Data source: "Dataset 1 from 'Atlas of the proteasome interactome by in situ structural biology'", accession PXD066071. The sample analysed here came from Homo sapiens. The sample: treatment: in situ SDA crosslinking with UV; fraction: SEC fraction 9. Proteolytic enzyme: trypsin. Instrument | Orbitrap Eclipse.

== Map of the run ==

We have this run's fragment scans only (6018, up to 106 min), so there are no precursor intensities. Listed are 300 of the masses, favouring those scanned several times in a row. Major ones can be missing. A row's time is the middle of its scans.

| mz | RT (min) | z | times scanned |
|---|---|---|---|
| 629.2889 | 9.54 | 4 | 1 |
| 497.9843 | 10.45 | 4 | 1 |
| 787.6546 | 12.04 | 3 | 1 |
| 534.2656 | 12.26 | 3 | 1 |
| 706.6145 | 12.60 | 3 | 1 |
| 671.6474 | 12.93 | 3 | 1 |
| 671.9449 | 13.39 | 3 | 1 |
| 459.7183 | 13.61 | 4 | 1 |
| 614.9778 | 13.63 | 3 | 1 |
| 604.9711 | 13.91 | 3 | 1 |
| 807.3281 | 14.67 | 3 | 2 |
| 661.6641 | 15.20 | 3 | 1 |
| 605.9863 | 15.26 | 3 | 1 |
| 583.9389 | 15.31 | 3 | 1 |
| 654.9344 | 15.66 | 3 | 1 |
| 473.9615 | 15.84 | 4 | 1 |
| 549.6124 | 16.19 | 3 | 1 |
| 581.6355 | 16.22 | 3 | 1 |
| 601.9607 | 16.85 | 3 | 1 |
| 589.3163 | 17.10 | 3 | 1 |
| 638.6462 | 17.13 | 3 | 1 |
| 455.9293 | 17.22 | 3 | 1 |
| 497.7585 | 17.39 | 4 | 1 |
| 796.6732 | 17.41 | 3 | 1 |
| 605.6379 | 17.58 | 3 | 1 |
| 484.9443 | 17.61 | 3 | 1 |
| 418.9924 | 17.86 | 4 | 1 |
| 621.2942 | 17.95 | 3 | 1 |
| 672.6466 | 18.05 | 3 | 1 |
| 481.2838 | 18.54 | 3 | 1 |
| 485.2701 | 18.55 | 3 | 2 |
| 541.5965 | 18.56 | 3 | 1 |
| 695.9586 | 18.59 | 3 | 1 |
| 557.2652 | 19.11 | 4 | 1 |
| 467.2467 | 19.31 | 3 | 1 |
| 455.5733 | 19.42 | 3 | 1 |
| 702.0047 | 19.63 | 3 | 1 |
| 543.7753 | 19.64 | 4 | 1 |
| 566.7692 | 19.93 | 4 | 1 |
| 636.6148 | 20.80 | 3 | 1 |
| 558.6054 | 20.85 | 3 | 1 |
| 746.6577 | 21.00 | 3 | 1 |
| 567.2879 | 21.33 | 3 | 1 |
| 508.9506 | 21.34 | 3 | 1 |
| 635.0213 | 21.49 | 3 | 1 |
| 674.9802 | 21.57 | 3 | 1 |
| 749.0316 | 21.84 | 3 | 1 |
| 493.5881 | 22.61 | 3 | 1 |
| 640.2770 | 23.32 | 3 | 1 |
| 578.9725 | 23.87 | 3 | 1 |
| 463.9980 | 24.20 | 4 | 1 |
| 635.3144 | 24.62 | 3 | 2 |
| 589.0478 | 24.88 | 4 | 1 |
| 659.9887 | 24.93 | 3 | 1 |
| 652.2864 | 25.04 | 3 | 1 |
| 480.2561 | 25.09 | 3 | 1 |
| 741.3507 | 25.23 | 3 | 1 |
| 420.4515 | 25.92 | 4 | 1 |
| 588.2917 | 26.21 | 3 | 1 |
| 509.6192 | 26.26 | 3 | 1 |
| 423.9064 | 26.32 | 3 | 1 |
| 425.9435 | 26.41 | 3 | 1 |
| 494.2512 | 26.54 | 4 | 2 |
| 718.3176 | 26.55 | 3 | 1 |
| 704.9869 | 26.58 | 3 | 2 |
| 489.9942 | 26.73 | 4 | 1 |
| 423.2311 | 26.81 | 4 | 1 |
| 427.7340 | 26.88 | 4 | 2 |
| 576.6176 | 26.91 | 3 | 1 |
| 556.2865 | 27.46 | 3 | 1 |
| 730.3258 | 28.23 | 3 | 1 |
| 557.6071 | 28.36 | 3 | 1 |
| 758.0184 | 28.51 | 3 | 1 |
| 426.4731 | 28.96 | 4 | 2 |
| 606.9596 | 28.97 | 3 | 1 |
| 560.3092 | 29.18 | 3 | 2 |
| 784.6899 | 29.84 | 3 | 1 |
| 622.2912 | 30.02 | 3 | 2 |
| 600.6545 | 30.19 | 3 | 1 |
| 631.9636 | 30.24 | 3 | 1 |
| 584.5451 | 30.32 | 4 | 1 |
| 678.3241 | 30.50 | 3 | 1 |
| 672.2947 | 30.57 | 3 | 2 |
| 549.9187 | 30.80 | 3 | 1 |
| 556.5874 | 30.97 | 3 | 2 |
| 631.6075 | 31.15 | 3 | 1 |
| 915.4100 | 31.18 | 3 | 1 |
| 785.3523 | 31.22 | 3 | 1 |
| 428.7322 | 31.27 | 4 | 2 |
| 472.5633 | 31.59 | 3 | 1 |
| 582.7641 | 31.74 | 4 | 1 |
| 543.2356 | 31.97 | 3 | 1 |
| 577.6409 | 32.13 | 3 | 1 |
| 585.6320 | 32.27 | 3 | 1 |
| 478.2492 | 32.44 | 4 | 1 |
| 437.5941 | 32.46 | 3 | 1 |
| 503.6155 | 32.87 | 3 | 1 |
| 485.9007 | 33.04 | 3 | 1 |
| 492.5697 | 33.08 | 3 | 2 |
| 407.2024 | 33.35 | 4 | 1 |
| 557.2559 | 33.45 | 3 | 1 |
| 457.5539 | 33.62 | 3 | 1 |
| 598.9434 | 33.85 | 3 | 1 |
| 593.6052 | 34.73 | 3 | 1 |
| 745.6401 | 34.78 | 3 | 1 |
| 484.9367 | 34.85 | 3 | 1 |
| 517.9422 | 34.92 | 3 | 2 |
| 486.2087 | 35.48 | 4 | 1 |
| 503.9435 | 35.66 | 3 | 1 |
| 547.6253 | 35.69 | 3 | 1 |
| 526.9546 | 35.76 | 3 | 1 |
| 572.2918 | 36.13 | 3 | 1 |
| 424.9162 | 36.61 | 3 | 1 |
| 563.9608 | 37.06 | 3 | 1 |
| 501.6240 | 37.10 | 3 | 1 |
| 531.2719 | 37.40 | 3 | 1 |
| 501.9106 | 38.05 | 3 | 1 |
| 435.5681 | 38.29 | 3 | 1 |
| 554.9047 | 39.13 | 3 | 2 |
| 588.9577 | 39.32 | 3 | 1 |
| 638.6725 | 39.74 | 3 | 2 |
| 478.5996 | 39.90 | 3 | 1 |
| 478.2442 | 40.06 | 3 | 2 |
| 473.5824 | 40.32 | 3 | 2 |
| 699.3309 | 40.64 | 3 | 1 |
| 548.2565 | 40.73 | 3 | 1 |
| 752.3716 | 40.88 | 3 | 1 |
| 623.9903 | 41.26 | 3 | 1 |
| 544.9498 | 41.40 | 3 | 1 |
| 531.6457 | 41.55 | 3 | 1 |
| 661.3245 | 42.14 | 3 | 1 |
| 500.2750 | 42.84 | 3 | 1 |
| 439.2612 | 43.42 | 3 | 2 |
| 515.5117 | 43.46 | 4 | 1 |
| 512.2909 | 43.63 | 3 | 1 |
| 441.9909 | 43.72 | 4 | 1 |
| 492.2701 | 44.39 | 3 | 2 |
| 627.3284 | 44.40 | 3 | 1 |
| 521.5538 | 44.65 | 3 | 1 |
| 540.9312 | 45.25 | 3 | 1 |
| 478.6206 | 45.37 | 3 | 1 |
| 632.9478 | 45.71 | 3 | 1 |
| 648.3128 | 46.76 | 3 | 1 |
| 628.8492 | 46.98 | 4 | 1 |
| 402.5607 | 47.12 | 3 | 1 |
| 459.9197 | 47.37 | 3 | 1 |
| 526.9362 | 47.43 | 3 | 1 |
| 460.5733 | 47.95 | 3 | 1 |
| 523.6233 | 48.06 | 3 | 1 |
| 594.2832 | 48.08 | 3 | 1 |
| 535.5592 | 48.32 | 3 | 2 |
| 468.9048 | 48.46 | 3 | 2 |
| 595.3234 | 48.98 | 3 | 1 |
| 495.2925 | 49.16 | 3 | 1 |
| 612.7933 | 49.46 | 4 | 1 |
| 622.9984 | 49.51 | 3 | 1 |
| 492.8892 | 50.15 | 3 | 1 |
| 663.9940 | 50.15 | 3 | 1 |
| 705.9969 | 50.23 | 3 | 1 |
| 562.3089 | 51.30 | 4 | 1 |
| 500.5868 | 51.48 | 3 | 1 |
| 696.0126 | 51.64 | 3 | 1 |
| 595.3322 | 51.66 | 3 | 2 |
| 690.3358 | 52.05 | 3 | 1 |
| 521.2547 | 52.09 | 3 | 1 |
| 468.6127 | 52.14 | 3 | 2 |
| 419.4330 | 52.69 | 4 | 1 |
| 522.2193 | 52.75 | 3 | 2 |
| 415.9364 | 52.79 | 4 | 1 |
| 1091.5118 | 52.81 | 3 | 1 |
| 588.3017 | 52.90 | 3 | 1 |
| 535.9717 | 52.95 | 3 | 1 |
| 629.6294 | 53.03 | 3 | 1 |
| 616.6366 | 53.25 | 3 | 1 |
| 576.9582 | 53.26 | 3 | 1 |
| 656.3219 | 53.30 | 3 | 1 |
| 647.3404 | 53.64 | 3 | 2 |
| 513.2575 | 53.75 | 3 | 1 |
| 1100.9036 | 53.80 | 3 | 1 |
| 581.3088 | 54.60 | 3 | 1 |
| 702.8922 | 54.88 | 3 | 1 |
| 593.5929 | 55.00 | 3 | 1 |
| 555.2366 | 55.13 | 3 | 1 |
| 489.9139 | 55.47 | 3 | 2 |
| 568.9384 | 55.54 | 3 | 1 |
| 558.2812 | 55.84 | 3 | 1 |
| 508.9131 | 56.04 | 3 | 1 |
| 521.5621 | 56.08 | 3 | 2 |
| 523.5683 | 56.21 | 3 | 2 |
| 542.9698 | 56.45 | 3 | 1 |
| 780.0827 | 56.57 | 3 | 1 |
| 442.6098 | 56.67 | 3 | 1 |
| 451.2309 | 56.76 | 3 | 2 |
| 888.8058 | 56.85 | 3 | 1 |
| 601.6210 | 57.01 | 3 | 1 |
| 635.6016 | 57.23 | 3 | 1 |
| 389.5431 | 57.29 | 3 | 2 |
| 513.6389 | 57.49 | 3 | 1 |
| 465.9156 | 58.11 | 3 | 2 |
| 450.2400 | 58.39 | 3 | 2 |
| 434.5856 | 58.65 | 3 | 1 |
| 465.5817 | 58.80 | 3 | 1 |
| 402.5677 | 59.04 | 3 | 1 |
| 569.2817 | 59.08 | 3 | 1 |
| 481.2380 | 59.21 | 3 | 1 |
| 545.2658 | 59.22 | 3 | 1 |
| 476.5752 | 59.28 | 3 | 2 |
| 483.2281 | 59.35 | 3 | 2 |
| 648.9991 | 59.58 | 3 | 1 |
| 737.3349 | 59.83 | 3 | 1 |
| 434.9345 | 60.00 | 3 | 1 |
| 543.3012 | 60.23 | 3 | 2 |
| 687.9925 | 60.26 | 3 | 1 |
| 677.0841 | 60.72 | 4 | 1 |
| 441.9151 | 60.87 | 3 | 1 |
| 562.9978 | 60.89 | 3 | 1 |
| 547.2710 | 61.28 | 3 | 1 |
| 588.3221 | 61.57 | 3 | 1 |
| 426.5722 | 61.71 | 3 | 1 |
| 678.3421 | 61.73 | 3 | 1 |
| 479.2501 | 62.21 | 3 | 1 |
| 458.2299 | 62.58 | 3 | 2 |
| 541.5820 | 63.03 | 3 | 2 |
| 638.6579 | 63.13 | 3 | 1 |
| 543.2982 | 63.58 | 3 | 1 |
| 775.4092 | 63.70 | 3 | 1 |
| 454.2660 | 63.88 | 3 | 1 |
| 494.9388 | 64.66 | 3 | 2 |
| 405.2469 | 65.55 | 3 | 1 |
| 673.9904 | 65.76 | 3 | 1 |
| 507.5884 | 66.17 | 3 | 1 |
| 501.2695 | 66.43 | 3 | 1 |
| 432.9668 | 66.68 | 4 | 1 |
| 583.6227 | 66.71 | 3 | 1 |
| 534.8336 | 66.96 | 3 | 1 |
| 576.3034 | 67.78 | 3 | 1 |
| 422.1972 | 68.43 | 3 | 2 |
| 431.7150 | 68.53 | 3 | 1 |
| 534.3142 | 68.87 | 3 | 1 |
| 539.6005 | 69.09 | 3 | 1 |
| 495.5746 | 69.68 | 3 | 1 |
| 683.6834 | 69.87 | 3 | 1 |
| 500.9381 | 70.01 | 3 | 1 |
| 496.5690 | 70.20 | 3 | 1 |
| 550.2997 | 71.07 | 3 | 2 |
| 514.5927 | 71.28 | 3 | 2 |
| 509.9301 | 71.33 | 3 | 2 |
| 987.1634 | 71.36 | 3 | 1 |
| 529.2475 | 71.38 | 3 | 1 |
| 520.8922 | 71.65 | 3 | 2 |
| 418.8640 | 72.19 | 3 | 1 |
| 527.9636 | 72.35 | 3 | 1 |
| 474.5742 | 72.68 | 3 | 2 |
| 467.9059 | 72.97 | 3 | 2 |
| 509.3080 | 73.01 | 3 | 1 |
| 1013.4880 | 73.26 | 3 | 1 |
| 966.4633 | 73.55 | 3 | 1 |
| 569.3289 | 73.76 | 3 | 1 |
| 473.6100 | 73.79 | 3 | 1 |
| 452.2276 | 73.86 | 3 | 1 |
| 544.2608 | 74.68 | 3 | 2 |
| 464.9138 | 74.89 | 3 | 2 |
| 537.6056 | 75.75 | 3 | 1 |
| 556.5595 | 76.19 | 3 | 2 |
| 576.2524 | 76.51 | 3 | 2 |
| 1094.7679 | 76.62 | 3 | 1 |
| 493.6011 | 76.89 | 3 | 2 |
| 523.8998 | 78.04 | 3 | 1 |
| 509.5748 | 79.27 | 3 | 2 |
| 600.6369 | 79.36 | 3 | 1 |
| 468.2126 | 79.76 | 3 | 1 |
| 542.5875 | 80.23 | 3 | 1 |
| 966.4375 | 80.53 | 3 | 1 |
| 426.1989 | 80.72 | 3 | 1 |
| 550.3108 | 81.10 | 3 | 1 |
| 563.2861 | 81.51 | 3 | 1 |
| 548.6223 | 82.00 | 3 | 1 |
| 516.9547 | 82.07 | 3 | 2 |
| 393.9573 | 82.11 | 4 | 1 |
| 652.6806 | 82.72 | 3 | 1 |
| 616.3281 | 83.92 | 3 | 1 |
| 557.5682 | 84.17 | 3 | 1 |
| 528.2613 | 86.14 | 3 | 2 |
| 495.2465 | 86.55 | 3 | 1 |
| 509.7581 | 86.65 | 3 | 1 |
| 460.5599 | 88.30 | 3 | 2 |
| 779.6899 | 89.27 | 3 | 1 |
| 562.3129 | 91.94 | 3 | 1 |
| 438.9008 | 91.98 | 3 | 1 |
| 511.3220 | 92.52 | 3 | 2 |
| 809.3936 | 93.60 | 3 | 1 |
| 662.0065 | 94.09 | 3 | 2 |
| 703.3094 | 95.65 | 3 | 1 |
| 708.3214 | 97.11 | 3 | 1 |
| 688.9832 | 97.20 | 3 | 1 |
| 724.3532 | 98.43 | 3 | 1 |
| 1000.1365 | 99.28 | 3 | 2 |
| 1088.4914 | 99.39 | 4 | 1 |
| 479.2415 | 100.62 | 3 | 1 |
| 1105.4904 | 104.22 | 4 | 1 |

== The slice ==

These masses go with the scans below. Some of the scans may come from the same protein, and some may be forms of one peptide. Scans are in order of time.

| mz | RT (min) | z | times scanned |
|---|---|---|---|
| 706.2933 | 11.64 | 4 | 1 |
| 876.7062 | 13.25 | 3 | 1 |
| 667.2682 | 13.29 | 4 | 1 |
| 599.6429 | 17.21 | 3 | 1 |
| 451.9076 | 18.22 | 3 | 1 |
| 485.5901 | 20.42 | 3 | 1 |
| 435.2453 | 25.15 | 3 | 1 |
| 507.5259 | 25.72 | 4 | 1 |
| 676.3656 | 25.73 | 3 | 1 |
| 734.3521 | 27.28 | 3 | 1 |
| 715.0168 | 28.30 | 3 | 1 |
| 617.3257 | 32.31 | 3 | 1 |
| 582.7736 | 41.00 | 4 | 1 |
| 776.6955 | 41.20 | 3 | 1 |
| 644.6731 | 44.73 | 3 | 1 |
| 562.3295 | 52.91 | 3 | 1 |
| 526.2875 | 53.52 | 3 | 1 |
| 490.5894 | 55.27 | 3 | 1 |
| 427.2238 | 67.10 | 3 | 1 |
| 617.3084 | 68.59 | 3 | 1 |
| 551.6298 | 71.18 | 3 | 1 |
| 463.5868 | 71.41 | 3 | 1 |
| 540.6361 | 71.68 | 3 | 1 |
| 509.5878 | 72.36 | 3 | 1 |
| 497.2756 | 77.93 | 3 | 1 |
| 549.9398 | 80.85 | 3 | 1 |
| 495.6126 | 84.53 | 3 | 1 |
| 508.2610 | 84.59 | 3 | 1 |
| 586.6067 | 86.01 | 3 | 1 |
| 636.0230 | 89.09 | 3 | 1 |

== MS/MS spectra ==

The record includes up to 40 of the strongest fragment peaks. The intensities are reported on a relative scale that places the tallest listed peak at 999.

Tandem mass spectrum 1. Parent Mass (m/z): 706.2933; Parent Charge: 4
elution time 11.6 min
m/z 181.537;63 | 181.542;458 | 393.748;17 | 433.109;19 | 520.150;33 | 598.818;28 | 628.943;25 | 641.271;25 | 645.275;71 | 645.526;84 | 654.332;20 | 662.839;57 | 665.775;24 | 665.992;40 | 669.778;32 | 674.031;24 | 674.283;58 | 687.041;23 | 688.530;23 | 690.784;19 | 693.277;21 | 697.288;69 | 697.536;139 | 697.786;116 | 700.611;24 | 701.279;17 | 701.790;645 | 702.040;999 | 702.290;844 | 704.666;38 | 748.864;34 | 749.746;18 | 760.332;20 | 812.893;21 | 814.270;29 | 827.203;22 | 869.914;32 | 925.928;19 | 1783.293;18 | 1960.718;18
Best match: EDGNEEDKENQGDETQGQQPPQRR, carrying a calcium ion in place of two protons (+37.947 Da) at an undetermined site, toss-up
Ions assigned:
m/z 702.040: prec-NH3++++
m/z 702.290: prec-NH3++++ iso1
m/z 701.790: prec-H2O++++
m/z 662.839: y11++
m/z 665.992: y17+++
m/z 748.864: y13++
m/z 869.914: y15++
m/z 814.270: b14++
m/z 827.203: b7
m/z 812.893: y14++
m/z 654.332: y11-NH3++
m/z 925.928: y16-NH3++
m/z 749.746: b13++

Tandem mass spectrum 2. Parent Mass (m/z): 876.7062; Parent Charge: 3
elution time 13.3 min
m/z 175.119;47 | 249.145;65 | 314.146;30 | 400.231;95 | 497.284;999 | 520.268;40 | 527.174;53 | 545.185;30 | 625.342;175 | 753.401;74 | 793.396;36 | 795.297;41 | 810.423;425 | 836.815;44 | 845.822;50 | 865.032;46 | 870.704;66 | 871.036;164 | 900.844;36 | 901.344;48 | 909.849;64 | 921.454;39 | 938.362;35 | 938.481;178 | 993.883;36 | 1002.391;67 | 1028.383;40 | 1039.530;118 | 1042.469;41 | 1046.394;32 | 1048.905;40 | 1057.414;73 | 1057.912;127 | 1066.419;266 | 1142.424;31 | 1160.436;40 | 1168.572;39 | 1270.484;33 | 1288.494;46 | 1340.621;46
Best match: EDGNEEDKENQGDETQGQQPPQR, near certain
Ions assigned:
m/z 497.284: y4
m/z 810.423: y7
m/z 1066.419: b19++
m/z 938.481: y8
m/z 625.342: y5
m/z 871.036: prec-NH3+++
m/z 1057.912: b19-NH3++
m/z 1039.530: y9
m/z 400.231: y3
m/z 753.401: y6
m/z 1057.414: b19-H2O++
m/z 1002.391: b18++
m/z 870.704: prec-H2O+++
m/z 249.145: y4++
m/z 909.849: b16++
m/z 527.174: b5-H2O
m/z 845.822: b15++
m/z 901.344: b16-NH3++
m/z 175.119: y1
m/z 1340.621: y12
m/z 1288.494: b11
m/z 836.815: b15-H2O++
m/z 1042.469: y18++
m/z 795.297: b14++
m/z 1028.383: b9-H2O
m/z 1160.436: b10
m/z 520.268: y9++
m/z 921.454: y8-NH3
m/z 1168.572: y10
m/z 900.844: b16-H2O++
m/z 793.396: y7-NH3
m/z 993.883: b18-NH3++
m/z 938.362: b17++
m/z 1270.484: b11-H2O
m/z 1046.394: b9
m/z 1142.424: b10-H2O
m/z 314.146: internal QGQ
m/z 545.185: b5

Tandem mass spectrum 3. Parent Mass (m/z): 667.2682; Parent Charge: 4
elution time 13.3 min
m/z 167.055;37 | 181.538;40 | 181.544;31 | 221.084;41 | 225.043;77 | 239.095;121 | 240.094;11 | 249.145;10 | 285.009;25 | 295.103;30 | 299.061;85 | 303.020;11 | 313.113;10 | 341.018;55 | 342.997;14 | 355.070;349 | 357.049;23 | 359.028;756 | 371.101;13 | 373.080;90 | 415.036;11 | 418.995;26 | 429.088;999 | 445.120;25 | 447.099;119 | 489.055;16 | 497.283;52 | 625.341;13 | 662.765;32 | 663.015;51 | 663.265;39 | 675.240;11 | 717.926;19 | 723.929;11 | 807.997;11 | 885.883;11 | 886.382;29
Best match: EDGNEEDKENQGDETQGQQPPQR, carrying a calcium ion in place of two protons (+37.947 Da) at an undetermined site, toss-up
Ions assigned:
m/z 497.283: y4
m/z 663.015: prec-NH3++++
m/z 663.265: prec-NH3++++ iso1
m/z 662.765: prec-H2O++++
m/z 625.341: y5
m/z 807.997: y21+++
m/z 249.145: y4++

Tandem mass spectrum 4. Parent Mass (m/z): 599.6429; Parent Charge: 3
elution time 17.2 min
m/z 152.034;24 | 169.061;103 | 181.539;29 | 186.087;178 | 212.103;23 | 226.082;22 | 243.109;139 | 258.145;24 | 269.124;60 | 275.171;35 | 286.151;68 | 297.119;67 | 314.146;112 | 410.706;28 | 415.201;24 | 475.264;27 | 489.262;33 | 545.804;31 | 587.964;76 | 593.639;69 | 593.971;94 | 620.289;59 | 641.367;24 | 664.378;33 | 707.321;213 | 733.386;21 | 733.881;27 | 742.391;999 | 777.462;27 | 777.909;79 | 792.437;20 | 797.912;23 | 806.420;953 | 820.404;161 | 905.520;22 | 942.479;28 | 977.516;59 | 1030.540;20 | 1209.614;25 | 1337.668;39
Best match: GQGAPAREPIISSEEQK, near certain
Ions assigned:
m/z 742.391: y13++
m/z 806.420: y15++
m/z 707.321: y6
m/z 186.087: b2
m/z 820.404: y7
m/z 243.109: b3
m/z 314.146: b4
m/z 169.061: b2-NH3
m/z 593.971: prec-NH3+++
m/z 777.909: y14++
m/z 593.639: prec-H2O+++
m/z 286.151: a4
m/z 297.119: b4-NH3
m/z 620.289: y5
m/z 977.516: b10
m/z 275.171: y2
m/z 664.378: internal PAREPI
m/z 489.262: b10++
m/z 545.804: b11++
m/z 410.706: y7++
m/z 733.881: y13-NH3++
m/z 258.145: y2-NH3
m/z 797.912: y15-NH3++
m/z 226.082: b3-NH3
m/z 733.386: y13-H2O++
m/z 1030.540: y9

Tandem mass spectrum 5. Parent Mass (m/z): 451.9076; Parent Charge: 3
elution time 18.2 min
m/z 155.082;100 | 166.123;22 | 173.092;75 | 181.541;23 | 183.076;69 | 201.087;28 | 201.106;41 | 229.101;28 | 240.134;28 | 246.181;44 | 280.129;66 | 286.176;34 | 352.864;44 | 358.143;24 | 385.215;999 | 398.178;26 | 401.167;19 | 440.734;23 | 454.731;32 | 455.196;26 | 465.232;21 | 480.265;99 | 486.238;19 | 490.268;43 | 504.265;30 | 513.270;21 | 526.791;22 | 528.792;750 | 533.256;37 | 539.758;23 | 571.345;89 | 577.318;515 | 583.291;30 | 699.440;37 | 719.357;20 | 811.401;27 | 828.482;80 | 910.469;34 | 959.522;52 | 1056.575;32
Best match: EAPPMEKPEVVK, near certain
Ions assigned:
m/z 385.215: y10+++
m/z 528.792: y9++
m/z 577.318: y10++
m/z 480.265: y8++
m/z 571.345: y5
m/z 828.482: y7
m/z 173.092: a2
m/z 183.076: b2-H2O
m/z 280.129: b3-H2O
m/z 959.522: y8
m/z 246.181: y2
m/z 352.864: y9+++
m/z 201.106: internal PM-CO
m/z 699.440: y6
m/z 286.176: y5++
m/z 1056.575: y9
m/z 583.291: internal PPMEK
m/z 201.087: b2
m/z 229.101: internal PM
m/z 455.196: internal PPME
m/z 358.143: internal PME
m/z 486.238: internal PMEK

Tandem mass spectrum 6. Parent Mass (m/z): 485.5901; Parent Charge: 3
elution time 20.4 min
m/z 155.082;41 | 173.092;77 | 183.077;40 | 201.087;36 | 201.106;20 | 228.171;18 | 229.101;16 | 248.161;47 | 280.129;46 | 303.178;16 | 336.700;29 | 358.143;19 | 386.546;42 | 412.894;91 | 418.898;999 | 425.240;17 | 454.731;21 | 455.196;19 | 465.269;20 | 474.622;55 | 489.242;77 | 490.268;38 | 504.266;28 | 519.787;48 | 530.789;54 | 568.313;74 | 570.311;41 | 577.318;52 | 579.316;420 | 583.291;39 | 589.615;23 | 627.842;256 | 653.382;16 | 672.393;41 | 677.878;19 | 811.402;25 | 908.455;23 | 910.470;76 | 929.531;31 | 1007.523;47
Against scan 5, this peptide measures about 101.05 Da heavier. Shared peaks include scan 5's b2. Moved by the same mass, divided by the ion's charge: that scan's y5 to 672.393 (y6 here), y5++ to 336.700 (y6++ here), y7 to 929.531 (y8 here), y8++ to 530.789 (y9++ here), y9++ to 579.316 (y10++ here).
Best match: EAPPMEKPEVVKT, near certain
Ions assigned:
m/z 418.898: y11+++
m/z 579.316: y10++
m/z 627.842: y11++
m/z 173.092: a2
m/z 530.789: y9++
m/z 248.161: y2
m/z 280.129: b3-H2O
m/z 386.546: y10+++
m/z 672.393: y6
m/z 570.311: y10-H2O++
m/z 183.077: b2-H2O
m/z 583.291: internal PPMEK
m/z 201.087: b2
m/z 929.531: y8
m/z 336.700: y6++
m/z 465.269: y8++
m/z 358.143: internal PME
m/z 455.196: internal PPME
m/z 425.240: internal PEVV

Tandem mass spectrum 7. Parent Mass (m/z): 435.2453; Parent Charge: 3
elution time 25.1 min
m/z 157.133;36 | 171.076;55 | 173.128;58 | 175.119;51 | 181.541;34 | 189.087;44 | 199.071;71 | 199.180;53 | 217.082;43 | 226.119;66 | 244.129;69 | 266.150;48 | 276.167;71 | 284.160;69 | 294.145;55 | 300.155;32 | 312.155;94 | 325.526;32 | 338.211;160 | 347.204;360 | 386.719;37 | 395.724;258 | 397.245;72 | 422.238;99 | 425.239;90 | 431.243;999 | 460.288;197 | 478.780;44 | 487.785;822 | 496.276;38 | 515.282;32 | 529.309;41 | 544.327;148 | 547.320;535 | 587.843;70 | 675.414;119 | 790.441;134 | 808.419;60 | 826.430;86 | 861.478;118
Best match: ESILADKSLATR, near certain
Ions assigned:
m/z 431.243: y8++
m/z 487.785: y9++
m/z 547.320: y5
m/z 347.204: y3
m/z 395.724: y7++
m/z 460.288: y4
m/z 338.211: y6++
m/z 544.327: y10++
m/z 790.441: y7
m/z 675.414: y6
m/z 861.478: y8
m/z 422.238: y8-H2O++
m/z 312.155: b3-H2O
m/z 425.239: b4-H2O
m/z 826.430: b8-H2O
m/z 276.167: y2
m/z 199.071: b2-H2O
m/z 587.843: y11++
m/z 244.129: internal DK
m/z 175.119: y1
m/z 189.087: a2
m/z 478.780: y9-H2O++
m/z 217.082: b2
m/z 529.309: y5-H2O
m/z 496.276: b5-H2O
m/z 386.719: y7-H2O++
m/z 325.526: y9+++
m/z 300.155: internal LAD

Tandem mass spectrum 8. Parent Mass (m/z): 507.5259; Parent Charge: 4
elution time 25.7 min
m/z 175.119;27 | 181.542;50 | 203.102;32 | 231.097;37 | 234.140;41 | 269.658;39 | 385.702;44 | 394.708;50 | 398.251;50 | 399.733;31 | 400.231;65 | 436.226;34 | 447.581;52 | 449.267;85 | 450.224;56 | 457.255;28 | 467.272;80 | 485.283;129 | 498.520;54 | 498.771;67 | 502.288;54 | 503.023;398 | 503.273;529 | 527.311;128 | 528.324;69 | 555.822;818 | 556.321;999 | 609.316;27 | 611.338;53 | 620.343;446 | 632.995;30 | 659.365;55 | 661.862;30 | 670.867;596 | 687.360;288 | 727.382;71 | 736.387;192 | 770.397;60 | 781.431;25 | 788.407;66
Best match: RLQSAMTEGGVVLREPQR, near certain
Ions assigned:
m/z 556.321: b5
m/z 555.822: y10++
m/z 670.867: y12++
m/z 503.273: prec-NH3++++
m/z 620.343: y11++
m/z 503.023: prec-H2O++++
m/z 687.360: b6
m/z 736.387: y13++
m/z 485.283: b4
m/z 527.311: y9++
m/z 449.267: y7++
m/z 467.272: b4-H2O
m/z 727.382: y13-H2O++
m/z 528.324: a5
m/z 788.407: b7
m/z 400.231: y3
m/z 770.397: b7-H2O
m/z 450.224: b8-H2O++
m/z 659.365: a6
m/z 611.338: y11-H2O++
m/z 447.581: y12+++
m/z 394.708: b7++
m/z 398.251: b3
m/z 385.702: b7-H2O++
m/z 234.140: b4-H2O++
m/z 269.658: b5-H2O++
m/z 231.097: internal TE
m/z 203.102: internal TE-CO
m/z 399.733: y6++
m/z 661.862: y12-H2O++
m/z 175.119: y1
m/z 781.431: y6-NH3

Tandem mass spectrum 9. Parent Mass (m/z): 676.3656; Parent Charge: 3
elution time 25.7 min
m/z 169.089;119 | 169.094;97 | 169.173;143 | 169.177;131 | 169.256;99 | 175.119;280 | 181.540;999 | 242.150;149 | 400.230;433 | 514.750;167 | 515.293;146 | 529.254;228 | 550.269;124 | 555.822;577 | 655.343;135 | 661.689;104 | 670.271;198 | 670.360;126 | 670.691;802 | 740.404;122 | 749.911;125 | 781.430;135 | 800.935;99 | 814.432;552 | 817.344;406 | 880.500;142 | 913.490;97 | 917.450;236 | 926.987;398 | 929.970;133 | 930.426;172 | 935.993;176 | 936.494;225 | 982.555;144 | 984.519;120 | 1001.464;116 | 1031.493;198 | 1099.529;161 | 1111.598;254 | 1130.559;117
Same neutral mass as scan 8, in a different charge state and at about the same time. Shared peaks include that scan's y1, y3 and y10++.
Best match: RLQSAMTEGGVVLREPQR, very likely
Ions assigned:
m/z 670.691: prec-NH3+++
m/z 555.822: y10++
m/z 814.432: b15++
m/z 400.230: y3
m/z 926.987: b17++
m/z 175.119: y1
m/z 917.450: b8
m/z 936.494: y17++ iso1
m/z 1031.493: b10
m/z 935.993: y17++
m/z 242.150: internal LQ
m/z 880.500: y7-NH3
m/z 781.430: y6-NH3
m/z 670.360: prec-H2O+++
m/z 749.911: b14++
m/z 1130.559: b11

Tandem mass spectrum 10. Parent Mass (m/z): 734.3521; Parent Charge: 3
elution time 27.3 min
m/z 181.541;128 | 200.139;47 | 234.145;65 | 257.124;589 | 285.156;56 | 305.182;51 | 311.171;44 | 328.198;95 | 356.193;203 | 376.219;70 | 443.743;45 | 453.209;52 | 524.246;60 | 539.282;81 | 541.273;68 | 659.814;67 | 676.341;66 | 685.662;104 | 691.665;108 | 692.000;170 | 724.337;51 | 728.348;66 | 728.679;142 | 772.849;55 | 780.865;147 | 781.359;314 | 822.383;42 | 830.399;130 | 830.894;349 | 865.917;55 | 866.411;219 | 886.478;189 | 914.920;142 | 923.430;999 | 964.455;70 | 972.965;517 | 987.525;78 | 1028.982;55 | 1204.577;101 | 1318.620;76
Best match: GAQVNAVNQ[Deamidated]NGC[Carbamidomethyl]TPLHYAASK, likely; else GAQVNAVN[Deamidated]QNGC[Carbamidomethyl]TPLHYAASK, long shot; else GAQVNAVNQN[Deamidated]GC[Carbamidomethyl]TPLHYAASK, long shot
Ions assigned for the leading candidate:
m/z 923.430: y17++
m/z 257.124: b3
m/z 972.965: y18++
m/z 830.894: y15++
m/z 781.359: y14++
m/z 866.411: y16++
m/z 356.193: b4
m/z 886.478: y8
m/z 692.000: y19+++ iso1
m/z 914.920: y17-NH3++
m/z 728.679: prec-NH3+++
m/z 691.665: y19+++
m/z 1204.577: y11
m/z 328.198: a4
m/z 539.282: y5
m/z 987.525: y9
m/z 1318.620: y12
m/z 964.455: y18-NH3++
m/z 376.219: y4
m/z 541.273: b6
m/z 659.814: y12++
m/z 676.341: y6
m/z 728.348: prec-H2O+++
m/z 234.145: y2
m/z 524.246: b6-NH3
m/z 285.156: internal VNA
m/z 772.849: y14-NH3++
m/z 453.209: b5-NH3
m/z 305.182: y3
m/z 724.337: y13++
m/z 443.743: y8++
m/z 822.383: y15-NH3++

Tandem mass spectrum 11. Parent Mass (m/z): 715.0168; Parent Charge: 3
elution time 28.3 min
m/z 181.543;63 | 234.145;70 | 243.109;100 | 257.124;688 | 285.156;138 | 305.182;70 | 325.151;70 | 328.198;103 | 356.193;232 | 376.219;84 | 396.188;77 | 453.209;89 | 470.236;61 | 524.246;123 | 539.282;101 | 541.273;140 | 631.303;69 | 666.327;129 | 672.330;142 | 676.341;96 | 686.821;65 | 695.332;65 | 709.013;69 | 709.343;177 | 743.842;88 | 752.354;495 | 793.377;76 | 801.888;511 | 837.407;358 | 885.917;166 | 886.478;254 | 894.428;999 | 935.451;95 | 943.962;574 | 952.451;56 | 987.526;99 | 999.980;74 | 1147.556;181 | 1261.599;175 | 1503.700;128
Best match: GAQVNAVNQNGCTPLHYAASK, near certain
Ions assigned:
m/z 894.428: y17++
m/z 257.124: b3
m/z 943.962: y18++
m/z 801.888: y15++
m/z 752.354: y14++
m/z 837.407: y16++
m/z 886.478: y8
m/z 356.193: b4
m/z 1147.556: y11
m/z 709.343: prec-NH3+++
m/z 1261.599: y12
m/z 885.917: y17-NH3++
m/z 672.330: y19+++
m/z 541.273: b6
m/z 285.156: internal VNA
m/z 1503.700: y14
m/z 524.246: b6-NH3
m/z 328.198: a4
m/z 539.282: y5
m/z 243.109: internal NQ
m/z 987.526: y9
m/z 676.341: y6
m/z 935.451: y18-NH3++
m/z 453.209: b5-NH3
m/z 743.842: y14-NH3++
m/z 376.219: y4
m/z 793.377: y15-NH3++
m/z 234.145: y2
m/z 305.182: y3
m/z 631.303: y12++
m/z 709.013: prec-H2O+++
m/z 695.332: y13++
m/z 686.821: y13-NH3++
m/z 470.236: b5

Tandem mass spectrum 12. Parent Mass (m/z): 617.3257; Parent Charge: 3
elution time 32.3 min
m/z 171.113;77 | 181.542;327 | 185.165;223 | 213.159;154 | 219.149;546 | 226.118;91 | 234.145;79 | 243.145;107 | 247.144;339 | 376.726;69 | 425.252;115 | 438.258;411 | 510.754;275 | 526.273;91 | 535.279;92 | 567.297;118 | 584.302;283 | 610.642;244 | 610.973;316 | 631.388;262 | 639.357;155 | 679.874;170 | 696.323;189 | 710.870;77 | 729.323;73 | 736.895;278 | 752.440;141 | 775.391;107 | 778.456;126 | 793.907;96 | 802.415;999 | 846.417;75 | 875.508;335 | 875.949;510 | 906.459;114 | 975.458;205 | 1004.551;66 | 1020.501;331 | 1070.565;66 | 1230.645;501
Best match: no reliable match

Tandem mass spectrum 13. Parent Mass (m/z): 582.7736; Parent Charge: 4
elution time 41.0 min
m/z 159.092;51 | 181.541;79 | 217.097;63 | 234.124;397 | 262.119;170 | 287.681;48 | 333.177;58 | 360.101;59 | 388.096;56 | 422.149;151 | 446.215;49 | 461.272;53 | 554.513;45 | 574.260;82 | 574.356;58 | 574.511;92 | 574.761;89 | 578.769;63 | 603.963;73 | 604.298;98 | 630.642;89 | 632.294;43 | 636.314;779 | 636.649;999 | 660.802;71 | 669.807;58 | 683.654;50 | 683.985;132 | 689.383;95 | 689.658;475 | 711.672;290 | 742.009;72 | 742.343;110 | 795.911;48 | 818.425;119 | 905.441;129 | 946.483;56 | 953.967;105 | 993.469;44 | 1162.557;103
Best match: NFC[Carbamidomethyl]PPNHWLSEQEDIKADK, near certain
Ions assigned:
m/z 636.649: y16+++ iso1
m/z 636.314: y16+++
m/z 234.124: a2
m/z 262.119: b2
m/z 422.149: b3
m/z 905.441: y15++
m/z 818.425: y7
m/z 953.967: y16++
m/z 1162.557: y10
m/z 604.298: y15+++ iso1
m/z 689.383: y6
m/z 574.761: b9-H2O++
m/z 603.963: y15+++
m/z 333.177: y3
m/z 574.356: y5
m/z 946.483: y8
m/z 461.272: y4
m/z 159.092: imm. W
m/z 446.215: internal PPNH
m/z 287.681: y5++
m/z 632.294: internal PPNHW

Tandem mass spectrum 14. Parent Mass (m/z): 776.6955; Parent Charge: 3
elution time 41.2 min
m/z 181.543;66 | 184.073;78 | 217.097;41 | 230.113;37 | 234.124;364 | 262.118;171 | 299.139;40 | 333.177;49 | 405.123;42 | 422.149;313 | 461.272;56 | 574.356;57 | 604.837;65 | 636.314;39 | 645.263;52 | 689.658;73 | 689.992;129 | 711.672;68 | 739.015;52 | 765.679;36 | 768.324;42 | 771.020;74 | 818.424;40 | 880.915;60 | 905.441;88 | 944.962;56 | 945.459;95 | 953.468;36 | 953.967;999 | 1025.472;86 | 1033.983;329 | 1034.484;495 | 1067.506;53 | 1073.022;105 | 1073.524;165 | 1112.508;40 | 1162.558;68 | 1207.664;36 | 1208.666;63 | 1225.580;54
The same neutral mass as scan 13, at another charge and at about the same time. Recurring here: scan 13's y3, y4, y5, y7, y10, y15++, y16++ and y16+++.
Best match: NFC[Carbamidomethyl]PPNHWLSEQEDIKADK, near certain
Ions assigned:
m/z 953.967: y16++
m/z 234.124: a2
m/z 422.149: b3
m/z 262.118: b2
m/z 689.992: y17+++ iso1
m/z 945.459: y16-NH3++
m/z 905.441: y15++
m/z 771.020: prec-NH3+++
m/z 689.658: y17+++
m/z 1162.558: y10
m/z 574.356: y5
m/z 944.962: y16-H2O++
m/z 461.272: y4
m/z 333.177: y3
m/z 405.123: b3-NH3
m/z 818.424: y7
m/z 636.314: y16+++

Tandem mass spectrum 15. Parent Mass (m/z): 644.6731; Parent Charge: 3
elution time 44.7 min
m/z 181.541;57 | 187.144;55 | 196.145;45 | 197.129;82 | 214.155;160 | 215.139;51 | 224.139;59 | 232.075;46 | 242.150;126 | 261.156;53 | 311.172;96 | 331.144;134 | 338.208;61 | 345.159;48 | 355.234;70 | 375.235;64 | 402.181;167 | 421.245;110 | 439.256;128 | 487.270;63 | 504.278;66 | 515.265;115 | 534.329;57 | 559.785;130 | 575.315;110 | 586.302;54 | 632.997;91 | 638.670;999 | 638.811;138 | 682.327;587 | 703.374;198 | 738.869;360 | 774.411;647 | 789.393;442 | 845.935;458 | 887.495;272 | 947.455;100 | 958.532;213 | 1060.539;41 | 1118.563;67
Best match: QLLTLSSELSQARDENK, near certain
Ions assigned:
m/z 638.670: prec-H2O+++
m/z 682.327: y12++
m/z 845.935: y15++
m/z 789.393: y14++
m/z 738.869: y13++
m/z 214.155: a2
m/z 638.811: y11++
m/z 439.256: b4-NH3
m/z 242.150: b2
m/z 947.455: y8
m/z 197.129: internal LT-H2O
m/z 355.234: b3
m/z 338.208: b3-NH3
m/z 224.139: b2-H2O
m/z 187.144: internal LT-CO
m/z 261.156: y2
m/z 215.139: internal LT
m/z 1060.539: y9

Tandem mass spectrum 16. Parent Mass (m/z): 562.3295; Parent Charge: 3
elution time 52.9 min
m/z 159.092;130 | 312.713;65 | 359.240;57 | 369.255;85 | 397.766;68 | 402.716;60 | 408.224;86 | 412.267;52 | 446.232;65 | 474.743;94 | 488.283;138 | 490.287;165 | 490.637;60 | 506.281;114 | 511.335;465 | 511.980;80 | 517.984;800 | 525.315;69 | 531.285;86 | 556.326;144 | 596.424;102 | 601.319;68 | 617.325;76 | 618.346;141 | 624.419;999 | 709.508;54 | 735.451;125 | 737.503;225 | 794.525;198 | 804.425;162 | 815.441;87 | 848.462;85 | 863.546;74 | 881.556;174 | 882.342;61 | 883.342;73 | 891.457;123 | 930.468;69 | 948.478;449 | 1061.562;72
Best match: VLAINILGRFLLNND, toss-up
Ions assigned:
m/z 948.478: y8
m/z 556.326: prec-H2O+++
m/z 488.283: internal FLLN
m/z 891.457: y7
m/z 474.743: y8++
m/z 531.285: y9++
m/z 1061.562: y9
m/z 930.468: y8-H2O
m/z 446.232: y7++

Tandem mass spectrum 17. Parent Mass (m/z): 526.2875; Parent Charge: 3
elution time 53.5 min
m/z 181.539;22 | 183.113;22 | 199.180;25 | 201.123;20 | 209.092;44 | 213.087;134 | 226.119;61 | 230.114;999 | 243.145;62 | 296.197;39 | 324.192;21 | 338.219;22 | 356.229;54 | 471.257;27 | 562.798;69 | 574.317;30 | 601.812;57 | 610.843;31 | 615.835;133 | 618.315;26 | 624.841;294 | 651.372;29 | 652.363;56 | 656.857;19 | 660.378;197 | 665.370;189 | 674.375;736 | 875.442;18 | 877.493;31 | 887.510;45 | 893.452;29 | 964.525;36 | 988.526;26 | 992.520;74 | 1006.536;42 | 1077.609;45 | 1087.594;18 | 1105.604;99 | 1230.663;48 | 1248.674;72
Best match: NKLDFLRPYTVPN, near certain
Ions assigned:
m/z 230.114: y2
m/z 674.375: b11++
m/z 624.841: b10++
m/z 665.370: b11-H2O++
m/z 213.087: y2-NH3
m/z 615.835: b10-H2O++
m/z 1248.674: b10
m/z 243.145: b2
m/z 226.119: b2-NH3
m/z 356.229: b3
m/z 1230.663: b10-H2O
m/z 887.510: b7
m/z 574.317: b9++
m/z 471.257: b4
m/z 183.113: internal TV-H2O
m/z 338.219: b3-H2O
m/z 201.123: internal TV

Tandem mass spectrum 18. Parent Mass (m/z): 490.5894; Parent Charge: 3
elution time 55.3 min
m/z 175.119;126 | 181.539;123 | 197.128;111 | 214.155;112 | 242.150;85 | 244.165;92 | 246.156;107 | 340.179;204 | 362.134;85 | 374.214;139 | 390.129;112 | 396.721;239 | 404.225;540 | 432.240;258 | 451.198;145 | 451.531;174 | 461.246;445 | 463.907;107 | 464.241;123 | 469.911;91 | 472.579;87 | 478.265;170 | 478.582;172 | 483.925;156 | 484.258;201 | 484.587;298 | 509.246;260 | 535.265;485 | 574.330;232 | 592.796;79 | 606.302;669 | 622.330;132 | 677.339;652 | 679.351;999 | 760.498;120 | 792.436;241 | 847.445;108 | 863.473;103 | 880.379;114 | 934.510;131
Best match: QLLTLSSELSQAR, carrying an aluminium ion in place of three protons (+23.958 Da) at an undetermined site, very likely
Ions assigned:
m/z 461.246: y4
m/z 484.587: prec-H2O+++
m/z 574.330: y5
m/z 451.198: y8++
m/z 374.214: y3
m/z 175.119: y1
m/z 214.155: a2
m/z 246.156: y2
m/z 242.150: b2

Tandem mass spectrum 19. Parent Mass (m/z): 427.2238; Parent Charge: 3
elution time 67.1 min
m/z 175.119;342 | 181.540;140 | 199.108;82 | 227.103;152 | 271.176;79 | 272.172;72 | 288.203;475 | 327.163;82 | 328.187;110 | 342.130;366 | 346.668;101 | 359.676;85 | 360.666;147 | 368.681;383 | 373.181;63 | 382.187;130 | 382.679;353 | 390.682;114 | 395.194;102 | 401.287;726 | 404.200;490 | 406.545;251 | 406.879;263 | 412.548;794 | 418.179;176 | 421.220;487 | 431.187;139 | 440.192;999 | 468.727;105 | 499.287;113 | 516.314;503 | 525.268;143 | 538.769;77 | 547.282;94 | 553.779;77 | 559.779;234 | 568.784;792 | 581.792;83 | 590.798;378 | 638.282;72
Best match: VSIVTPEDILR with a calcium ion in place of two protons (+37.947 Da); the site is not settled, very likely
Ions assigned:
m/z 401.287: y3
m/z 516.314: y4
m/z 421.220: prec-H2O+++
m/z 288.203: y2
m/z 590.798: y10++
m/z 175.119: y1
m/z 390.682: y6++
m/z 499.287: y4-NH3
m/z 547.282: y9++
m/z 581.792: y10-H2O++
m/z 271.176: y2-NH3
m/z 538.769: y9-NH3++

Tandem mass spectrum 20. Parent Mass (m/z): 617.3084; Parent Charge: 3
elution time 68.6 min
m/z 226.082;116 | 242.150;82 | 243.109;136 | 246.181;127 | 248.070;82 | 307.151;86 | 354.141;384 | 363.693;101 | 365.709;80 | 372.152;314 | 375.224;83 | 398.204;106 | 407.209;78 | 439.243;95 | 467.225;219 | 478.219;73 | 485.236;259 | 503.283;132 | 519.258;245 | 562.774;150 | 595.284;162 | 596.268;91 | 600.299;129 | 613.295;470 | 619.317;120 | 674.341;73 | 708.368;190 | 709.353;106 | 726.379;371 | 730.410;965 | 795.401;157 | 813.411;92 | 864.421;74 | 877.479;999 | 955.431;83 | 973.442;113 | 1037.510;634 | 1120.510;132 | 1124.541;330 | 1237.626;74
Best match: ENQLQLSC[Carbamidomethyl]FINQEVK, near certain
Ions assigned:
m/z 877.479: y7
m/z 730.410: y6
m/z 1037.510: y8
m/z 613.295: b5
m/z 354.141: b3-H2O
m/z 726.379: b6
m/z 1124.541: y9
m/z 372.152: b3
m/z 485.236: b4
m/z 519.258: y8++
m/z 467.225: b4-H2O
m/z 708.368: b6-H2O
m/z 595.284: b5-H2O
m/z 795.401: b7-H2O
m/z 562.774: y9++
m/z 243.109: internal NQ
m/z 503.283: y4
m/z 1120.510: b9
m/z 600.299: y5-NH3
m/z 246.181: y2
m/z 619.317: y10++
m/z 226.082: b2-H2O
m/z 973.442: b8
m/z 709.353: b6-NH3
m/z 439.243: y7++
m/z 813.411: b7
m/z 596.268: b5-NH3
m/z 955.431: b8-H2O
m/z 375.224: y3
m/z 248.070: internal SC[Carbamidomethyl]
m/z 242.150: internal QL
m/z 365.709: y6++
m/z 1237.626: y10
m/z 674.341: y11-H2O++

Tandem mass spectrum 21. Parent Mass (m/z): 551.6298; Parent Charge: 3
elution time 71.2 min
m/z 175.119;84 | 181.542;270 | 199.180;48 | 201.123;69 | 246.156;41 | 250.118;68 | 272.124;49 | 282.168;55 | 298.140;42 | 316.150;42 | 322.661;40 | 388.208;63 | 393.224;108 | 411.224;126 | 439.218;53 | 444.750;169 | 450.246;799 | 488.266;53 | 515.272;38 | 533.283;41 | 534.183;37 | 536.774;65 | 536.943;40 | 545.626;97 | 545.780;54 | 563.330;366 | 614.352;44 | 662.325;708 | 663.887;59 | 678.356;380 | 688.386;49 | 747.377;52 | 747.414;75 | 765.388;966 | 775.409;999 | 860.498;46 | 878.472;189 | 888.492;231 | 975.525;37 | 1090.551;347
Best match: RQFTELLSDIGFAR, near certain
Ions assigned:
m/z 775.409: b6
m/z 765.388: y7
m/z 450.246: y4
m/z 662.325: b5
m/z 678.356: y6
m/z 563.330: y5
m/z 1090.551: b9
m/z 888.492: b7
m/z 878.472: y8
m/z 444.750: b7++
m/z 393.224: y3
m/z 545.626: prec-H2O+++
m/z 175.119: y1
m/z 747.414: a6
m/z 201.123: internal LS
m/z 536.774: b9-H2O++
m/z 388.208: b6++
m/z 282.168: y5++
m/z 545.780: b9++
m/z 488.266: b8++
m/z 747.377: y7-H2O
m/z 860.498: a7
m/z 298.140: internal LSD-H2O
m/z 316.150: internal LSD
m/z 533.283: b4
m/z 246.156: y2
m/z 322.661: b5-H2O++
m/z 515.272: b4-H2O
m/z 975.525: b8

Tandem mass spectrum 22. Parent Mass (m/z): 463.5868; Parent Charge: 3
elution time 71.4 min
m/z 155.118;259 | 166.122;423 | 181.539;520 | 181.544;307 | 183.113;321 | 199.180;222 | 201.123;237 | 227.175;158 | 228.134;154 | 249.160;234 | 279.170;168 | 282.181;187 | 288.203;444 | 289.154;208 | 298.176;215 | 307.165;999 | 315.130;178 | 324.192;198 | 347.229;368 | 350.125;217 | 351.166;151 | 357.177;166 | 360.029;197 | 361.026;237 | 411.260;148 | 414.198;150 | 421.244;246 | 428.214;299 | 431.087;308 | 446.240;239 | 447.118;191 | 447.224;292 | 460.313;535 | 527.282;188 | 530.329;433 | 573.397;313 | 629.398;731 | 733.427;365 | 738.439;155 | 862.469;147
Best match: INEAVEC[Carbamidomethyl]LLSLK, near certain
Ions assigned:
m/z 460.313: y4
m/z 347.229: y3
m/z 733.427: y6
m/z 573.397: y5
m/z 428.214: b4
m/z 527.282: b5
m/z 315.130: internal NEA
m/z 357.177: b3
m/z 228.134: b2
m/z 414.198: internal NEAV
m/z 862.469: y7

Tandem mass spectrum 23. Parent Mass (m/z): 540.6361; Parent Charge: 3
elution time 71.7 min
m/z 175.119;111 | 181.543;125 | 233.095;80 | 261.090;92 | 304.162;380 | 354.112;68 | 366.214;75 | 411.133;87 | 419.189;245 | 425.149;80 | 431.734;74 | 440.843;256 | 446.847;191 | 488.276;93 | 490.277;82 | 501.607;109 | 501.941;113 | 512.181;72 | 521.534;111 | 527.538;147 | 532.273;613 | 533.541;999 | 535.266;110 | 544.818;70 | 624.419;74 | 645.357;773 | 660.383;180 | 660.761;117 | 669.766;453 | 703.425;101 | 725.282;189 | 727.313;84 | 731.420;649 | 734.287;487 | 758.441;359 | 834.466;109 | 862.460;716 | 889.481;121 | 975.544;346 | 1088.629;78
Best match: RIGYLGAMLLLDER, near certain
Ions assigned:
m/z 645.357: y5
m/z 862.460: b8
m/z 731.420: b7
m/z 532.273: y4
m/z 304.162: y2
m/z 758.441: y6
m/z 975.544: b9
m/z 419.189: y3
m/z 660.383: b6
m/z 889.481: y7
m/z 175.119: y1
m/z 834.466: a8
m/z 703.425: a7
m/z 488.276: b9++
m/z 490.277: b4
m/z 1088.629: b10
m/z 366.214: b7++
m/z 431.734: b8++
m/z 544.818: b10++

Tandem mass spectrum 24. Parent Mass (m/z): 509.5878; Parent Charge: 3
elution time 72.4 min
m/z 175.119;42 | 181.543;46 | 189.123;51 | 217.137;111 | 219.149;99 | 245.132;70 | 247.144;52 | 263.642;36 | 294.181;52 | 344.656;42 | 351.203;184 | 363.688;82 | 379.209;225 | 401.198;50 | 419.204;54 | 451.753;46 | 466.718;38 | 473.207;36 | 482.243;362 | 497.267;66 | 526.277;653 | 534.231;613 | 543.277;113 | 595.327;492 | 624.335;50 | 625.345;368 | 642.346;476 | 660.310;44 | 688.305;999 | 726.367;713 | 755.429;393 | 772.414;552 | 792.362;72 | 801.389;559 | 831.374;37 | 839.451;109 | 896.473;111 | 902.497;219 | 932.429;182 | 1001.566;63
Best match: RFDDPGLMLMGFK, near certain
Ions assigned:
m/z 688.305: b6
m/z 726.367: y6
m/z 534.231: b4
m/z 801.389: b7
m/z 595.327: y5
m/z 482.243: y4
m/z 351.203: y3
m/z 932.429: b8
m/z 896.473: y8
m/z 217.137: internal LM-CO
m/z 839.451: y7
m/z 363.688: y6++
m/z 245.132: internal LM
m/z 497.267: y9++
m/z 419.204: b3
m/z 294.181: y2
m/z 401.198: b7++
m/z 660.310: a6
m/z 344.656: b6++
m/z 466.718: b8++

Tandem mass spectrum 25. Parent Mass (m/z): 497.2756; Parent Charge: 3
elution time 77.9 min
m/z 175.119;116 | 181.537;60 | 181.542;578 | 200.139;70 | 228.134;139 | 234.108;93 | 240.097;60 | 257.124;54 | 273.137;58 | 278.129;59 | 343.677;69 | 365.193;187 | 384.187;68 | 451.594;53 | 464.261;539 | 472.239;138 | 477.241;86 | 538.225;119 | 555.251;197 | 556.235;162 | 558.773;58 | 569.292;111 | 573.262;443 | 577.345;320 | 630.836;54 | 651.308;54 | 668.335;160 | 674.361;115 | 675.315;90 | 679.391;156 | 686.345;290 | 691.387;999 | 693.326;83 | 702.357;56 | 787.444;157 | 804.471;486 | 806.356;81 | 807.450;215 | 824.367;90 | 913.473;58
Best match: QQTNTLLNLVW[Trp->Kynurenin]R, very likely
Ions assigned:
m/z 691.387: y5
m/z 464.261: y3
m/z 804.471: y6
m/z 573.262: b5
m/z 577.345: y4
m/z 686.345: b6
m/z 555.251: b5-H2O
m/z 365.193: y2
m/z 556.235: b5-NH3
m/z 668.335: b6-H2O
m/z 787.444: y6-NH3
m/z 228.134: internal LN
m/z 175.119: y1
m/z 674.361: y5-NH3
m/z 200.139: internal LN-CO
m/z 240.097: b2-NH3
m/z 913.473: b8
m/z 257.124: b2

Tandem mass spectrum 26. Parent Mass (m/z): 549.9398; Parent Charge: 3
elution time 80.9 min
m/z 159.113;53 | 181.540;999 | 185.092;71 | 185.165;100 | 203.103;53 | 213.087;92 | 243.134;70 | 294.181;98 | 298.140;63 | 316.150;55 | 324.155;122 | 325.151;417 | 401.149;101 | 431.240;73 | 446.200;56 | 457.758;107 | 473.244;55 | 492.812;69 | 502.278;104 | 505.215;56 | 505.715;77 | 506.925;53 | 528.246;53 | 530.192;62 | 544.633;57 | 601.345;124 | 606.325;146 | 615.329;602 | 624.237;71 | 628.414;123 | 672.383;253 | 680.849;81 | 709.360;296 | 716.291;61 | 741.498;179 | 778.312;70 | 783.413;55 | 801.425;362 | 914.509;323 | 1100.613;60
Best match: ETGMESVIEAVAHFK, near certain
Ions assigned:
m/z 615.329: y11++
m/z 801.425: y7
m/z 914.509: y8
m/z 709.360: y13++
m/z 672.383: y6
m/z 606.325: y11-H2O++
m/z 601.345: y5
m/z 457.758: y8++
m/z 502.278: y4
m/z 401.149: b4-H2O
m/z 294.181: y2
m/z 213.087: b2-H2O
m/z 680.849: y12++
m/z 431.240: y3
m/z 243.134: internal IE
m/z 298.140: internal ESV-H2O
m/z 530.192: b5-H2O
m/z 716.291: b7-H2O
m/z 1100.613: y10
m/z 473.244: y13+++
m/z 316.150: internal ESV
m/z 783.413: y7-H2O
m/z 506.925: y14+++
m/z 203.103: a2

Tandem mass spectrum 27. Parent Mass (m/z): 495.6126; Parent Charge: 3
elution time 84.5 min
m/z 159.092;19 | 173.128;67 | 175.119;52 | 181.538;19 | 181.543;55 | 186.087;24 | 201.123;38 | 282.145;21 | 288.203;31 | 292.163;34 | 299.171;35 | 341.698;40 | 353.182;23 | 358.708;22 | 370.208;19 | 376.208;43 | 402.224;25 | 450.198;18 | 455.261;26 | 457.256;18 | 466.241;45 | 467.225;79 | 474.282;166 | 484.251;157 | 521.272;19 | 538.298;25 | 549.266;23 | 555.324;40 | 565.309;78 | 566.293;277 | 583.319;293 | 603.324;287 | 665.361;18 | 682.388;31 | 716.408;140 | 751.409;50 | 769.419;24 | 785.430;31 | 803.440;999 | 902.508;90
Best match: QGLANVVSLEWLR, near certain
Ions assigned:
m/z 803.440: y6
m/z 583.319: b6
m/z 603.324: y4
m/z 566.293: b6-NH3
m/z 474.282: y3
m/z 484.251: b5
m/z 716.408: y5
m/z 902.508: y7
m/z 467.225: b5-NH3
m/z 565.309: b6-H2O
m/z 173.128: internal SL-CO
m/z 175.119: y1
m/z 751.409: b8-H2O
m/z 466.241: b5-H2O
m/z 555.324: a6
m/z 201.123: internal SL
m/z 299.171: b3
m/z 785.430: y6-H2O
m/z 288.203: y2
m/z 682.388: b7
m/z 402.224: y6++
m/z 769.419: b8
m/z 186.087: b2
m/z 353.182: b4-NH3
m/z 358.708: y5++
m/z 282.145: b3-NH3
m/z 370.208: b4
m/z 159.092: imm. W
m/z 665.361: b7-NH3
m/z 457.256: y3-NH3

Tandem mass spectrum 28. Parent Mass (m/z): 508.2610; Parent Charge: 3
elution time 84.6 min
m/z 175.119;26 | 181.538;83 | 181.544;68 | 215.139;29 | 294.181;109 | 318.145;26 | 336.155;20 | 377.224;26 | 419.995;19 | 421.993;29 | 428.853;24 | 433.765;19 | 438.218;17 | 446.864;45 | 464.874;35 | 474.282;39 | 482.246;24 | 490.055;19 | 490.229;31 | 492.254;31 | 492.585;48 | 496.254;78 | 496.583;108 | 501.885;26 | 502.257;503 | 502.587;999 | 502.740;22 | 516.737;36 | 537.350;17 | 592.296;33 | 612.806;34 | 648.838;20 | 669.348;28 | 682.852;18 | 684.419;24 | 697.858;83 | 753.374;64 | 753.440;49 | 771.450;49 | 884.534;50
Best match: no confident match

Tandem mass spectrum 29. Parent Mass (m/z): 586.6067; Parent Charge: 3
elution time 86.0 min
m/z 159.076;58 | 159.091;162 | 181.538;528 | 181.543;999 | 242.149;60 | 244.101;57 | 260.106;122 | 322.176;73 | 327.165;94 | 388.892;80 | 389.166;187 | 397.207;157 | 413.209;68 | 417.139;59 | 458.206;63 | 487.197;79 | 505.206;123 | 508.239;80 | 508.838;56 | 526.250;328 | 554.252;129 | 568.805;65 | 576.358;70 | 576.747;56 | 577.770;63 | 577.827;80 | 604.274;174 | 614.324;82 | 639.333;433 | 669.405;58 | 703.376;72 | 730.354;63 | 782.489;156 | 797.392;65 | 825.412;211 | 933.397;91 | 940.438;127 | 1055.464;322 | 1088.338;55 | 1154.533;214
Best match: SAMQSVVDDWIESYK, near certain
Ions assigned:
m/z 639.333: y5
m/z 526.250: y4
m/z 1055.464: y8
m/z 1154.533: y9
m/z 825.412: y6
m/z 604.274: b6
m/z 159.091: imm. W
m/z 397.207: y3
m/z 940.438: y7
m/z 505.206: b5
m/z 260.106: internal MQ
m/z 933.397: b9
m/z 508.239: y4-H2O
m/z 487.197: b5-H2O
m/z 413.209: y6++
m/z 577.770: y9++
m/z 417.139: internal DDW
m/z 159.076: b2

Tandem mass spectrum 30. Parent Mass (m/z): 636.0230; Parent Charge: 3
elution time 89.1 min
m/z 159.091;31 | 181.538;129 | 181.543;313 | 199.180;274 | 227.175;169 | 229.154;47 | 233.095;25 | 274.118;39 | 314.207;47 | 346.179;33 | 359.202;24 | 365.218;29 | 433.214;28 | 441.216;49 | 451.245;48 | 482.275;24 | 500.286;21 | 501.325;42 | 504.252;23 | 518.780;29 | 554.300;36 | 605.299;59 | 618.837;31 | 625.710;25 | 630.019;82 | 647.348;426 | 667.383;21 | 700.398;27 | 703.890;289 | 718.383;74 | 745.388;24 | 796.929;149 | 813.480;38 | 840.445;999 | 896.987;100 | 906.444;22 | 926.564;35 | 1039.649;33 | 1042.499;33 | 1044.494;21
Best match: LLSWLGSIIGYSDGLRR, near certain
Ions assigned:
m/z 840.445: y15++
m/z 647.348: y12++
m/z 703.890: y13++
m/z 199.180: a2
m/z 227.175: b2
m/z 796.929: y14++
m/z 896.987: y16++
m/z 630.019: prec-H2O+++
m/z 314.207: b3
m/z 501.325: y4
m/z 274.118: internal SW
m/z 159.091: imm. W
m/z 618.837: y11++
m/z 518.780: y9++
m/z 482.275: b4-H2O
m/z 906.444: y8-NH3
m/z 500.286: b4

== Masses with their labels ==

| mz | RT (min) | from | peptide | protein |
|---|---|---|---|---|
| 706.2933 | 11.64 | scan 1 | EDGNEEDKENQGDETQGQQPPQRR and a calcium ion in place of two protons (+37.947 Da), position not fixed by the fragments (only a guess) | YBX1, if the peptide is right |
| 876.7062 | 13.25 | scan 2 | EDGNEEDKENQGDETQGQQPPQR | YBX1 |
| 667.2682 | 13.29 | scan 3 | EDGNEEDKENQGDETQGQQPPQR with a calcium ion in place of two protons (+37.947 Da) (unlocalised) (only a guess) | YBX1, if the peptide is right |
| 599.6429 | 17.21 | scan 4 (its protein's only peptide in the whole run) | GQGAPAREPIISSEEQK | CFAP298 (rests on one peptide) |
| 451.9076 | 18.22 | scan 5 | EAPPMEKPEVVK | RPS15 |
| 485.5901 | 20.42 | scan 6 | EAPPMEKPEVVKT | RPS15 |
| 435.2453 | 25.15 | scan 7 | ESILADKSLATR | PSMD10 |
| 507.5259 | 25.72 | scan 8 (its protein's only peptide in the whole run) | RLQSAMTEGGVVLREPQR | MRPL18 (rests on one peptide) |
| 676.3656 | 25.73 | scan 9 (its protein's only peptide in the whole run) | RLQSAMTEGGVVLREPQR | MRPL18 (rests on one peptide) |
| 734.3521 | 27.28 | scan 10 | GAQVNAVNQ[Deamidated]NGC[Carbamidomethyl]TPLHYAASK (site uncertain) | PSMD10 |
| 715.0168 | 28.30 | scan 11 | GAQVNAVNQNGCTPLHYAASK | PSMD10 |
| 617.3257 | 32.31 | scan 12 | unlabelled | - |
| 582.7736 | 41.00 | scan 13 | NFC[Carbamidomethyl]PPNHWLSEQEDIKADK | UBE3C |
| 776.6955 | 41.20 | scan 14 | NFC[Carbamidomethyl]PPNHWLSEQEDIKADK | UBE3C |
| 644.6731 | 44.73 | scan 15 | QLLTLSSELSQARDENK | EZR |
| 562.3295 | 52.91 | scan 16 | VLAINILGRFLLNND (uncertain) | AP1G1, if the peptide is right |
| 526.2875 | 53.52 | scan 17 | NKLDFLRPYTVPN | PSMB7 |
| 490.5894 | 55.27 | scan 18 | QLLTLSSELSQAR, carrying an aluminium ion in place of three protons (+23.958 Da) at an undetermined site | EZR |
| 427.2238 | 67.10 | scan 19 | VSIVTPEDILR + a calcium ion in place of two protons (+37.947 Da) (site open) | USP14 |
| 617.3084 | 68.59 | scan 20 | ENQLQLSC[Carbamidomethyl]FINQEVK | USP14 |
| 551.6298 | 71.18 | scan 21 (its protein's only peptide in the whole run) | RQFTELLSDIGFAR | DHX57 (rests on one peptide) |
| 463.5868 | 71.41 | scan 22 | INEAVEC[Carbamidomethyl]LLSLK | EPRS1 |
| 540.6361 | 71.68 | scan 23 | RIGYLGAMLLLDER | AP1G1 |
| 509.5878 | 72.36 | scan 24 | RFDDPGLMLMGFK | XRCC6 |
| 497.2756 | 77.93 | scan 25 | QQTNTLLNLVW[Trp->Kynurenin]R | UBE3C |
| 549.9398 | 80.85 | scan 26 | ETGMESVIEAVAHFK | UBR2 |
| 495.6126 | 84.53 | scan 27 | QGLANVVSLEWLR | UBE3C |
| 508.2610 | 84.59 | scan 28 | unlabelled | - |
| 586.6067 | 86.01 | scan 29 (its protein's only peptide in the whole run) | SAMQSVVDDWIESYK | STAG2 (or a close relative) (rests on one peptide) |
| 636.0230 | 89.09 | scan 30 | LLSWLGSIIGYSDGLRR | UBR2 |

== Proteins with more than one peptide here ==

- Scans 5 and 6: 2 peptides of Small ribosomal subunit protein uS19 (RPS15, P62841). These scans cover residues 66-78 of its 145 residues.
- Scans 7, 10 and 11: 2 peptides of 26S proteasome non-ATPase regulatory subunit 10 (PSMD10, O75832). These scans cover residues 24-35 and 96-116 of its 226 residues.
- Scans 13, 14, 25 and 27: 3 peptides of Ubiquitin-protein ligase E3C (UBE3C, Q15386). These scans cover residues 403-414, 620-638 and 941-953 of its 1083 residues.
- Scans 15 and 18: 2 peptides of Ezrin (EZR, P15311). These scans cover residues 530-546 of its 586 residues.
- Scans 19 and 20: 2 peptides of Ubiquitin carboxyl-terminal hydrolase 14 (USP14, P54578). These scans cover residues 270-284 and 455-465 of its 494 residues.
- Scans 26 and 30: 2 peptides of E3 ubiquitin-protein ligase UBR2 (UBR2, Q8IWV8). These scans cover residues 317-333 and 807-821 of its 1755 residues.